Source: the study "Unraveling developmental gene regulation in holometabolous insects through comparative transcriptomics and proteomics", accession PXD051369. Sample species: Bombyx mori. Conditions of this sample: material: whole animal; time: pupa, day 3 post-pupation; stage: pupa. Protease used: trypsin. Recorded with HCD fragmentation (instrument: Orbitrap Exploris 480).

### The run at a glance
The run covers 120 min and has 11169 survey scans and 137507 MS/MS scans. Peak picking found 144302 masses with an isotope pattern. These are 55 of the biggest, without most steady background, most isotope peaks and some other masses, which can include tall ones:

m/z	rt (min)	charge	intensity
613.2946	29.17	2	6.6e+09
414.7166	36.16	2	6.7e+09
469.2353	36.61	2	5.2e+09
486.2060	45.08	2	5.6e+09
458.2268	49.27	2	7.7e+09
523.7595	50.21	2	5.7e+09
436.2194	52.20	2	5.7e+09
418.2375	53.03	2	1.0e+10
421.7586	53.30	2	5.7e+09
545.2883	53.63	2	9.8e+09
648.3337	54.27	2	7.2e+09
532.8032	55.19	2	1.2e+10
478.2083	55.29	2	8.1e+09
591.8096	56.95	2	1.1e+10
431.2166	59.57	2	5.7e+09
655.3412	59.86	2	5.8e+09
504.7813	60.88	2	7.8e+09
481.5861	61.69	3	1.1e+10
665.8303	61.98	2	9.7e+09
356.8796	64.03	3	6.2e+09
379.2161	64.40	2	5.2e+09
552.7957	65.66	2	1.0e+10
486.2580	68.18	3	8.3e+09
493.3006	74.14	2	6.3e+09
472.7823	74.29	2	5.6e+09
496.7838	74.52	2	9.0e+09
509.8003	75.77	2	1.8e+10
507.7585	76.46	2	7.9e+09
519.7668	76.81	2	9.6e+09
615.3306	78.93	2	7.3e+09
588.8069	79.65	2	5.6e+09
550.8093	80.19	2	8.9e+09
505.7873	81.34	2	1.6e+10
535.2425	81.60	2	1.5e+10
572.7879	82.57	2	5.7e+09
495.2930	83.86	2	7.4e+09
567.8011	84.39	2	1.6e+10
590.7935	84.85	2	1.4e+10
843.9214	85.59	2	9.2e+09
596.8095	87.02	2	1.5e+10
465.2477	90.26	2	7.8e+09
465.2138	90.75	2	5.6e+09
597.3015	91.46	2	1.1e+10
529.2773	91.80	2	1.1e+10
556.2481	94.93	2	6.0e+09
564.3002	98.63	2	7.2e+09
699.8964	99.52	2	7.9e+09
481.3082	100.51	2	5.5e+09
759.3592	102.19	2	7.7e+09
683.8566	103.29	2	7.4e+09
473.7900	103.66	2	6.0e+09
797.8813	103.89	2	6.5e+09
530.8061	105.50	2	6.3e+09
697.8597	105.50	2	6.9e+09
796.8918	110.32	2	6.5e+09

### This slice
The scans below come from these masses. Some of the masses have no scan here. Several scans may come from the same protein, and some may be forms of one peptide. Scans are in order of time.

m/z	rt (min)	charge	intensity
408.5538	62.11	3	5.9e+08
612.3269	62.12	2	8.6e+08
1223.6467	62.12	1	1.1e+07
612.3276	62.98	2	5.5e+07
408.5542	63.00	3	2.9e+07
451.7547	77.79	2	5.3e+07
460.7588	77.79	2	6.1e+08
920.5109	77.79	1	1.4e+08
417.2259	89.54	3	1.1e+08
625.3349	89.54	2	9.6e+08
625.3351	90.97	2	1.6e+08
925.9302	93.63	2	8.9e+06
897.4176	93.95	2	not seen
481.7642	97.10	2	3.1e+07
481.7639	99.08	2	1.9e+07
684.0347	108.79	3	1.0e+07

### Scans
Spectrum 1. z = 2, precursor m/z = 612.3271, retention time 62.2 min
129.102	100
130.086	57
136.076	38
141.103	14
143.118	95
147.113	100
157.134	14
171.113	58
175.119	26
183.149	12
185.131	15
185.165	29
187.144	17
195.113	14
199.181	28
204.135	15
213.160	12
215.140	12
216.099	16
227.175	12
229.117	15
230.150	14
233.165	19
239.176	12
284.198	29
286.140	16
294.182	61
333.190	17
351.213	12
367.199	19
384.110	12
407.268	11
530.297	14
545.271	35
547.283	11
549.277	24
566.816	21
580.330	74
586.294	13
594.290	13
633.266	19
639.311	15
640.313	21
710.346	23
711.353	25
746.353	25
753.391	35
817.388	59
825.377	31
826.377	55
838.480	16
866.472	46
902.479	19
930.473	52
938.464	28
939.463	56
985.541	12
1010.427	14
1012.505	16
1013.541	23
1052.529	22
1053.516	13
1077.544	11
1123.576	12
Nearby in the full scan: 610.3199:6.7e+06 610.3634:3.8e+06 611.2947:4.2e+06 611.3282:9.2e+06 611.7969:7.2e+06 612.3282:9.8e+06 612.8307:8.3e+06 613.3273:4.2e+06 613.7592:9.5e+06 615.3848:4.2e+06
Sequence: M(+15.99)REEAIALFK [very strong]
Assigned peaks: y1 (147.11), y2 (294.18), y3 (407.27), b5 (633.27), b6 (746.35), b7 (817.39), b8 (930.47), b9 (1077.54), y1-H2O (129.10), y1-NH3 (130.09), y9-NH3++ (530.30), b7-CH4SO (753.39), b8-CH4SO (866.47), b9-CH4SO (1013.54), a8 (902.48), precursor-CH4SO++ (580.33)
Another precursor seems to contribute: VAILDAGSQYGK/2 at m/z 611.33, with b2 (171.11), y2 (204.14), b3 (284.20), y3 (367.20), y6 (639.31), y7 (710.35), y8 (825.38), y9 (938.46)

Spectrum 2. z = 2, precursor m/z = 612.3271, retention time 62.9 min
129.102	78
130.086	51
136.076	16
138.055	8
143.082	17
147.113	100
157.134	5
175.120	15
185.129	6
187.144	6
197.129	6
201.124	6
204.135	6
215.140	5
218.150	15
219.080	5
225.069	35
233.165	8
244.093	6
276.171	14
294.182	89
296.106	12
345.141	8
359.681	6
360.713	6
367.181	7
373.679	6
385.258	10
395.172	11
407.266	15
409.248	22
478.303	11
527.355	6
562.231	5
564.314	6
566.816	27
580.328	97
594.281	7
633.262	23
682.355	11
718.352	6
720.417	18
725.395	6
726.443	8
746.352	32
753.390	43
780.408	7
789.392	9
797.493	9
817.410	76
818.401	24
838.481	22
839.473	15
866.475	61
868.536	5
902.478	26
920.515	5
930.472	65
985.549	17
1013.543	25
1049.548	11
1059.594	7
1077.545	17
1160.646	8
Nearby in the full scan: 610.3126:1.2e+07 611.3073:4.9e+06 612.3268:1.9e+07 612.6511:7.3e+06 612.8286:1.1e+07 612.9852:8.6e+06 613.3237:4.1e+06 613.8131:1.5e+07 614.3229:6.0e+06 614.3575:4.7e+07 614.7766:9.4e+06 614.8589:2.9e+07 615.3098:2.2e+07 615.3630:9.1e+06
Same precursor as scan 1. Recurring here: that scan's b5, b6, b8, b9, y1, y2 and y3.
Sequence: M(+15.99)REEAIALFK [very strong]
Assigned peaks: y1 (147.11), y2 (294.18), y3 (407.27), y4 (478.30), y8 (920.52), b4 (562.23), b5 (633.26), b6 (746.35), b6++ (373.68), b8 (930.47), b9 (1077.55), y1-H2O (129.10), y1-NH3 (130.09), y2-H2O (276.17), y9-NH3 (1059.59), b6-CH4SO (682.36), b7-CH4SO (753.39), b8-CH4SO (866.48), b9-CH4SO (1013.54), a6 (718.35), a8 (902.48), a9 (1049.55), precursor-CH4SO++ (580.33)
Another precursor seems to contribute: AASDIAM(+15.99)TELPPTHPIR/3 at m/z 612.65, with b2 (143.08), y1 (175.12), b4 (345.14), y3 (385.26), y6 (720.42), y10 (1160.65)

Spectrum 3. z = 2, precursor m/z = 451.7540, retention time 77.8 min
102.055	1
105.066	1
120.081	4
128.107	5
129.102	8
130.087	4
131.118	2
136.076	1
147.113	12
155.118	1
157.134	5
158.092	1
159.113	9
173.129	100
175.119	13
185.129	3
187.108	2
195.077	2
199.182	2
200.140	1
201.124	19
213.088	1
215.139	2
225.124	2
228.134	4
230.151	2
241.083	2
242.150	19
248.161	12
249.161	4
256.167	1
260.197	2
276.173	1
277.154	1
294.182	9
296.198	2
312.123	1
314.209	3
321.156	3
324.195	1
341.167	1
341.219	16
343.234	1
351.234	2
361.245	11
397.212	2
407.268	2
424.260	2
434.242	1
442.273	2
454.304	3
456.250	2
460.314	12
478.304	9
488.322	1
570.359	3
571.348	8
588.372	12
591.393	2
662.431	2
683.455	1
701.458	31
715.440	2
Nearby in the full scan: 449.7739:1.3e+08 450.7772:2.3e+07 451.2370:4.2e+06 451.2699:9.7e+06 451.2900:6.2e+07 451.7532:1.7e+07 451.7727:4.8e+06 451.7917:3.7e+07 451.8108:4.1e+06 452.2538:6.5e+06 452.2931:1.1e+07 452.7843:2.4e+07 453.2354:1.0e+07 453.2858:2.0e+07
Sequence: EE(-18.01)AIALFK [very weak]; E(-18.01)EAIALFK [very weak]
The peaks do not settle the modification site.
Assigned peaks (first sequence): y1 (147.11), y2 (294.18), y3 (407.27), y4 (478.30), y5 (591.39), y5++ (296.20), y6 (662.43), b2 (241.08), b3 (312.12), y1-H2O (129.10), y1-NH3 (130.09), y2-H2O (276.17), y2-NH3 (277.15), a1 (102.06), a2 (213.09), F immonium (120.08)

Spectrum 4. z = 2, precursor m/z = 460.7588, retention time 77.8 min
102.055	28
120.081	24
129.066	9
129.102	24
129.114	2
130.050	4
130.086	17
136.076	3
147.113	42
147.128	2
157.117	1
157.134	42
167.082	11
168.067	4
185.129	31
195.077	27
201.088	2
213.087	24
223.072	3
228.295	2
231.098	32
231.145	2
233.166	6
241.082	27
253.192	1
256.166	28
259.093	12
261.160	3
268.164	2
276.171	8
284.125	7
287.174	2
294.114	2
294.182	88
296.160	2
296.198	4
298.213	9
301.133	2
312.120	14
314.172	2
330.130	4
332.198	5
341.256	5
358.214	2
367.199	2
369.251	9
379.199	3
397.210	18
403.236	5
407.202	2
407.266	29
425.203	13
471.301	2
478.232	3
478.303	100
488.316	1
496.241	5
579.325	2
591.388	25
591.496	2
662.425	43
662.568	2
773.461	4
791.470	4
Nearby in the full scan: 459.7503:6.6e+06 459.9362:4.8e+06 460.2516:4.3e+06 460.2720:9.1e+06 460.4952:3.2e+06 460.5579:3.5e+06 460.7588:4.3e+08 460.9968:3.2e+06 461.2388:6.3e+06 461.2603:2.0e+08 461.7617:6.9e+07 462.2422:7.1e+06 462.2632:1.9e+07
Against scan 1, this peptide measures about 303.14 Da lighter. The peaks in common include that scan's y1, y2 and y3. Moved by the same mass: that scan's b5 to 330.13 (b3 here).
Sequence: EEAIALFK [very strong]
Assigned peaks: y1 (147.11), y2 (294.18), y3 (407.27), y4 (478.30), y5 (591.39), y5++ (296.20), y6 (662.43), y7 (791.47), b2 (259.09), b3 (330.13), y1-H2O (129.10), y1-NH3 (130.09), y2-H2O (276.17), y4-NH3++ (231.15), y7-H2O (773.46), b2-H2O (241.08), b3-H2O (312.12), b4-H2O (425.20), b5-H2O (496.24), a1 (102.06), a2 (231.10), internal AI-CO (157.13), internal AI (185.13), internal EA (201.09), internal LF-CO (233.17), internal AIA (256.17), internal LF (261.16), internal EAI-H2O (296.16), internal IAL (298.21), internal EAI (314.17), internal ALF (332.20), internal AIAL (369.25), F immonium (120.08)

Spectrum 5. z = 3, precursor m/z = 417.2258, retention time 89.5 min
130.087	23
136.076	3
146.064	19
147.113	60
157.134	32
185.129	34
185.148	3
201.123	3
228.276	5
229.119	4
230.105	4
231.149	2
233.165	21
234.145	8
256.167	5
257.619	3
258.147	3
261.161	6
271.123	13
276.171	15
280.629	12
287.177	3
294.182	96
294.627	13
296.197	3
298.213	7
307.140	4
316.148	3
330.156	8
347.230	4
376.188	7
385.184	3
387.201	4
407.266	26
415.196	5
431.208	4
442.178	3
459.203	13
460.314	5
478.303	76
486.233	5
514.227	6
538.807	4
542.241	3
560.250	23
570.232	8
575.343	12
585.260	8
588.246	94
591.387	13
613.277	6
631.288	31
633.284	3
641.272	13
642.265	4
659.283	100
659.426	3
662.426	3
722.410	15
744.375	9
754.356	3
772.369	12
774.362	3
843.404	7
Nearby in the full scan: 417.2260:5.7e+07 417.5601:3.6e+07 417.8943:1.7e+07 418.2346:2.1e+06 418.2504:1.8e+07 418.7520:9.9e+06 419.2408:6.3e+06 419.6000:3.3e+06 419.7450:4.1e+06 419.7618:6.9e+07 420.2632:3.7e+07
Compared with scan 1, the neutral mass is about 26.02 Da heavier. Shared peaks include that scan's y1, y2 and y3. Moved by the same mass: scan 1's b5 to 659.28, b6 to 772.37, b7 to 843.40.
Sequence: (+42.01)-MREEAIALFK [strong]
Assigned peaks: y1 (147.11), y2 (294.18), y3 (407.27), y4 (478.30), y5 (591.39), y5++ (296.20), y6 (662.43), y9++ (538.81), b3 (459.20), b3++ (230.11), b4 (588.25), b4++ (294.63), b5 (659.28), b6 (772.37), b7 (843.40), y1-NH3 (130.09), y2-H2O (276.17), b3-NH3 (442.18), b4-H2O (570.23), b5-H2O (641.27), b6-H2O (754.36), a1 (146.06), a3 (431.21), a4 (560.25), a5 (631.29), a6 (744.38), internal AI-CO (157.13), internal AI (185.13), internal LF-CO (233.17), internal AIA (256.17), internal LF (261.16), internal IAL (298.21), internal REE (415.20), internal REEA (486.23)

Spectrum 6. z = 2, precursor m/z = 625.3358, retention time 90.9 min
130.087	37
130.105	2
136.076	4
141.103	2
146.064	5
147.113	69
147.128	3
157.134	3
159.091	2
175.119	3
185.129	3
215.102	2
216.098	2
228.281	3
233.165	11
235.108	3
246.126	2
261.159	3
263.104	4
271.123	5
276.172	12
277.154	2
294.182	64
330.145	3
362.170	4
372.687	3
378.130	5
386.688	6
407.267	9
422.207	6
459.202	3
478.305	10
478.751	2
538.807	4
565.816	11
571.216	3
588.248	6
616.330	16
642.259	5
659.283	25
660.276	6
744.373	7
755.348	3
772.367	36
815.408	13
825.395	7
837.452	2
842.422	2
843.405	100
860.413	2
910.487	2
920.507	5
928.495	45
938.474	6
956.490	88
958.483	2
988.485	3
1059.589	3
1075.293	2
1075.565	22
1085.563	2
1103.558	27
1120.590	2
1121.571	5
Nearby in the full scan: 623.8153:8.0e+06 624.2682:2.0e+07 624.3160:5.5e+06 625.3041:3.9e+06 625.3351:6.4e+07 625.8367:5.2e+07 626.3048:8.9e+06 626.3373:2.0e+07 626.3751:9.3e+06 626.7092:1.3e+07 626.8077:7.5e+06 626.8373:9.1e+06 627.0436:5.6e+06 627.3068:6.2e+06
Same neutral mass as scan 5, at another charge. Shared peaks include scan 5's b5, b6, b7, y1, y2, y3, y4 and y9++.
Sequence: (+42.01)-MREEAIALFK [strong]
Assigned peaks: y1 (147.11), y2 (294.18), y3 (407.27), y4 (478.31), y8 (920.51), y9++ (538.81), b3 (459.20), b4 (588.25), b5 (659.28), b5++ (330.15), b6 (772.37), b6++ (386.69), b7 (843.41), b7++ (422.21), b8 (956.49), b8++ (478.75), b9 (1103.56), y1-NH3 (130.09), y2-H2O (276.17), y2-NH3 (277.15), y9-NH3 (1059.59), b4-NH3 (571.22), b5-NH3 (642.26), b6-NH3 (755.35), b7-H2O (825.40), b8-H2O (938.47), a1 (146.06), a6 (744.37), a7 (815.41), a8 (928.50), a9 (1075.57), precursor-H2O++ (616.33), internal AI-CO (157.13), internal AI (185.13), internal LF-CO (233.17), internal LF (261.16)

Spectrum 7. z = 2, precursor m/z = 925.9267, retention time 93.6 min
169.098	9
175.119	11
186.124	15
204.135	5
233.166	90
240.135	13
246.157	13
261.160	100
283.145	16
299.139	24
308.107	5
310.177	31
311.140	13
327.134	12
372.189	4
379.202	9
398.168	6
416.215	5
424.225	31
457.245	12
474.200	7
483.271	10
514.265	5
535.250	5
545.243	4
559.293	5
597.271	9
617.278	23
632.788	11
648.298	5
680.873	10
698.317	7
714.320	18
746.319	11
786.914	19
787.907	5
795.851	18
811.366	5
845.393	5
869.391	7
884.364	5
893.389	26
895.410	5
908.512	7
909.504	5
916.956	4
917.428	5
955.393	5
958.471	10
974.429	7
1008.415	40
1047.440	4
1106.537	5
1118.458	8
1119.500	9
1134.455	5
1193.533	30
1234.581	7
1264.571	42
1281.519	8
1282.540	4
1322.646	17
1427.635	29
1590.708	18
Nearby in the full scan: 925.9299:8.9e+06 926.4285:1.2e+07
Sequence: LFYYAK(+57.02)DFEC(+57.02)FYK [moderate]
Assigned peaks: y2 (310.18), y3 (457.25), y4 (617.28), y5 (746.32), y6 (893.39), y7 (1008.42), y8 (1193.53), y8++ (597.27), y9 (1264.57), y9++ (632.79), y10 (1427.64), y10++ (714.32), y11 (1590.71), y11++ (795.85), y12++ (869.39), b2 (261.16), b3 (424.23), b7 (958.47), b9 (1234.58), a2 (233.17), internal FY-CO (283.15), internal YY-CO (299.14), internal C(+57.02)F (308.11), internal FY (311.14), internal YY (327.13), internal AK(+57.02)D (372.19), internal FYY (474.20), internal YAK(+57.02)D (535.25), internal FYYA (545.24)

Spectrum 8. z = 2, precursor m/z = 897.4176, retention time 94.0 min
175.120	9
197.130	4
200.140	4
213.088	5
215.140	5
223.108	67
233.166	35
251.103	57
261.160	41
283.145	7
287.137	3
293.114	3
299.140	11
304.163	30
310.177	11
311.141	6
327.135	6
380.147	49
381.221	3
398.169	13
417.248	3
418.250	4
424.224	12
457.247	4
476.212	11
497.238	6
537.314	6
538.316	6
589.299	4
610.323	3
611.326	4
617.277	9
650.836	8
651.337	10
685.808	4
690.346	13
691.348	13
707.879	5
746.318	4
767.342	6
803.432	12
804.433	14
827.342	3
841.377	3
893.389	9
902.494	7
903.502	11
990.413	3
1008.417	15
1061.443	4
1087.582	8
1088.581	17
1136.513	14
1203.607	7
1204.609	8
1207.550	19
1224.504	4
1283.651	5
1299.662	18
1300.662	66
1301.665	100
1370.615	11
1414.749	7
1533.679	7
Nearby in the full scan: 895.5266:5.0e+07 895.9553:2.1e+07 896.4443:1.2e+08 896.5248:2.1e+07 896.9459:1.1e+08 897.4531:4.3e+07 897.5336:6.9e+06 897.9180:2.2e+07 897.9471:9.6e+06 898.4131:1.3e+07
Sequence: LFYYAKDFEC(+57.02)FYK [very strong]
Assigned peaks: y2 (310.18), y3 (457.25), y4 (617.28), y5 (746.32), y6 (893.39), y7 (1008.42), y8 (1136.51), y9 (1207.55), y10 (1370.62), y10++ (685.81), y11 (1533.68), y11++ (767.34), b2 (261.16), b3 (424.22), y7-H2O (990.41), a2 (233.17), internal YYA (398.17)

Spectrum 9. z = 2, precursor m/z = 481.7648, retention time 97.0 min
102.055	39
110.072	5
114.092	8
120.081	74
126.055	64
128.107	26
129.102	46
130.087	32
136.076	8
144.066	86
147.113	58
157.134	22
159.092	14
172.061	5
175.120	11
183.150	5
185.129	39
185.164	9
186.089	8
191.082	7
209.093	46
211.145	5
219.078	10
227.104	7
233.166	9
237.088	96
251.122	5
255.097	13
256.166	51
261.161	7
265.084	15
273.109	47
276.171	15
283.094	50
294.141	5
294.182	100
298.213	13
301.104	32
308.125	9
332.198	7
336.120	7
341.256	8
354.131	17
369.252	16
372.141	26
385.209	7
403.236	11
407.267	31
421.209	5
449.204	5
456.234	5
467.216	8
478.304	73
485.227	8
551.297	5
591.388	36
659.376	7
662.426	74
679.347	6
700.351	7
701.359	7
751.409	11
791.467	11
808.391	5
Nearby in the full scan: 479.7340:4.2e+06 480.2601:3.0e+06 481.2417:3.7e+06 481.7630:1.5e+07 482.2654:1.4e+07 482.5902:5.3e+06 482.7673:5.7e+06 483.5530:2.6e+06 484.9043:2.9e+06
Relative to scan 4, this peptide measures about 42.01 Da heavier. Recurring here: scan 4's y1, y2, y3, y4, y5, y6 and y7. Moved by the same mass: that scan's b2 to 301.10, b3 to 372.14.
Sequence: (+42.01)-EEAIALFK [moderate]
Assigned peaks: y1 (147.11), y2 (294.18), y3 (407.27), y4 (478.30), y5 (591.39), y6 (662.43), y7 (791.47), b1 (172.06), b2 (301.10), b3 (372.14), b4 (485.23), y1-H2O (129.10), y1-NH3 (130.09), y2-H2O (276.17), b2-H2O (283.09), b3-H2O (354.13), b4-H2O (467.22), a1 (144.07), a2 (273.11), internal AI-CO (157.13), internal AI (185.13), internal LF-CO (233.17), internal AIA (256.17), internal LF (261.16), internal IAL (298.21), internal ALF (332.20), internal AIAL (369.25), internal EAIA (385.21), E immonium (102.06), F immonium (120.08)

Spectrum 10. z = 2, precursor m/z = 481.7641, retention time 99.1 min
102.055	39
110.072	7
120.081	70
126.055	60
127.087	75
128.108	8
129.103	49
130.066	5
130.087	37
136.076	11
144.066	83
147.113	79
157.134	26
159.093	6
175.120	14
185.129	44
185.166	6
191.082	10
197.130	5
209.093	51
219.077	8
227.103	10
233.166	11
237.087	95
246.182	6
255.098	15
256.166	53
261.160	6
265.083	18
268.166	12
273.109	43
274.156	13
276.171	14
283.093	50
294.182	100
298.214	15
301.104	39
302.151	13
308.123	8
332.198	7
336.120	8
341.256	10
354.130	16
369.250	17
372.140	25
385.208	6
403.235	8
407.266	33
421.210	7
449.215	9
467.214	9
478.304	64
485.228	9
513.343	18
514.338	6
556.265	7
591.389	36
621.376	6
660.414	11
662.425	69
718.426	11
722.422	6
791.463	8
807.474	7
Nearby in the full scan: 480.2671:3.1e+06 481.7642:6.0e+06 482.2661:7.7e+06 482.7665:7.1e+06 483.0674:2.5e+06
Relative to scan 4, the neutral mass is about 42.01 Da heavier. Shared peaks include that scan's y1, y2, y3, y4, y5, y6 and y7. Moved by the same mass: scan 4's b2 to 301.10, b3 to 372.14.
Sequence: (+42.01)-EEAIALFK [moderate]
Assigned peaks: y1 (147.11), y2 (294.18), y3 (407.27), y4 (478.30), y5 (591.39), y6 (662.43), y7 (791.46), b2 (301.10), b3 (372.14), b4 (485.23), b5 (556.27), y1-H2O (129.10), y1-NH3 (130.09), y2-H2O (276.17), b2-H2O (283.09), b3-H2O (354.13), b4-H2O (467.21), a1 (144.07), a2 (273.11), internal AI-CO (157.13), internal AI (185.13), internal LF-CO (233.17), internal AIA (256.17), internal LF (261.16), internal IAL (298.21), internal ALF (332.20), internal AIAL (369.25), internal EAIA (385.21), E immonium (102.06), F immonium (120.08)

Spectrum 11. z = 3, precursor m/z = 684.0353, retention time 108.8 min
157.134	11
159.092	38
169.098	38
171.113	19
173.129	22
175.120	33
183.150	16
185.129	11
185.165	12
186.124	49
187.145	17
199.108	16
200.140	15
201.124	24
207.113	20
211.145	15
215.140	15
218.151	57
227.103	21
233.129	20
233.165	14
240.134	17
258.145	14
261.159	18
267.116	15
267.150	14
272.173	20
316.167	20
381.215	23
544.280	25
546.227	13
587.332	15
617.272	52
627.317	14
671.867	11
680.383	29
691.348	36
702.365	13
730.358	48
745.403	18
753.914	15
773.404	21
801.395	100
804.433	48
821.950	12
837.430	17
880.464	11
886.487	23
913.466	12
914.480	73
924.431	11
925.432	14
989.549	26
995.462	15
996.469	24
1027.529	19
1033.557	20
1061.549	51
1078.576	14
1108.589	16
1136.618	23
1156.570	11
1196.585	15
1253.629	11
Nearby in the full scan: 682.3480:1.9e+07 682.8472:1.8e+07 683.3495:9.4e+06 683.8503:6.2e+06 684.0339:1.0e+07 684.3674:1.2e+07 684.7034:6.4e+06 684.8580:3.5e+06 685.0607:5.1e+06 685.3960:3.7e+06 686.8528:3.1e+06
Sequence: MREEAIALFK(+57.02)LFYYAK [strong]
Assigned peaks: y2 (218.15), y3 (381.22), y4 (544.28), y5 (691.35), y6 (804.43), y7 (989.55), y8 (1136.62), b5 (617.27), b6 (730.36), b7 (801.40), b8 (914.48), b9 (1061.55), b11++ (680.38), b12++ (753.91), y2-H2O (200.14), y2-NH3 (201.12), b11-NH3++ (671.87), b12-NH3++ (745.40), a6 (702.37), a7 (773.40), a8 (886.49), a9 (1033.56), internal AI-CO (157.13), internal AI (185.13), internal LF-CO (233.17), internal LF (261.16)

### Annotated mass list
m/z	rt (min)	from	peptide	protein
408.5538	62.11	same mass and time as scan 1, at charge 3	M(+15.99)REEAIALFK	Arylphorin (G9I6Y1)
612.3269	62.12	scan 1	M(+15.99)REEAIALFK	Arylphorin (G9I6Y1)
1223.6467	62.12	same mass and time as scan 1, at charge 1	M(+15.99)REEAIALFK	Arylphorin (G9I6Y1)
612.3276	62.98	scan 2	M(+15.99)REEAIALFK	Arylphorin (G9I6Y1)
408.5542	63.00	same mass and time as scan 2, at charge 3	M(+15.99)REEAIALFK	Arylphorin (G9I6Y1)
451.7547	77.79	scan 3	EE(-18.01)AIALFK (only a guess)	Arylphorin (G9I6Y1), if the peptide is right
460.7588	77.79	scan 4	EEAIALFK	Arylphorin (G9I6Y1)
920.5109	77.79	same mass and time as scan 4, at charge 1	EEAIALFK	Arylphorin (G9I6Y1)
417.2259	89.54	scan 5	(+42.01)-MREEAIALFK	Arylphorin (G9I6Y1)
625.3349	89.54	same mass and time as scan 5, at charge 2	(+42.01)-MREEAIALFK	Arylphorin (G9I6Y1)
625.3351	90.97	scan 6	(+42.01)-MREEAIALFK	Arylphorin (G9I6Y1)
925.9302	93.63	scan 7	LFYYAK(+57.02)DFEC(+57.02)FYK (uncertain)	Arylphorin (G9I6Y1), if the peptide is right
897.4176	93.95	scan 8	LFYYAKDFEC(+57.02)FYK	Arylphorin (G9I6Y1)
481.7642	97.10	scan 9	(+42.01)-EEAIALFK (uncertain)	Arylphorin (G9I6Y1), if the peptide is right
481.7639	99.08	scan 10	(+42.01)-EEAIALFK (uncertain)	Arylphorin (G9I6Y1), if the peptide is right
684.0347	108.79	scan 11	MREEAIALFK(+57.02)LFYYAK	Arylphorin (G9I6Y1)

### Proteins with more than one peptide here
- Scans 1, 2, 4, 5, 6, 8 and 11: 4 peptides of Arylphorin (100862800, G9I6Y1). These scans cover residues 101-123 of its 696 residues. Scans 3, 7, 9 and 10 may belong here too.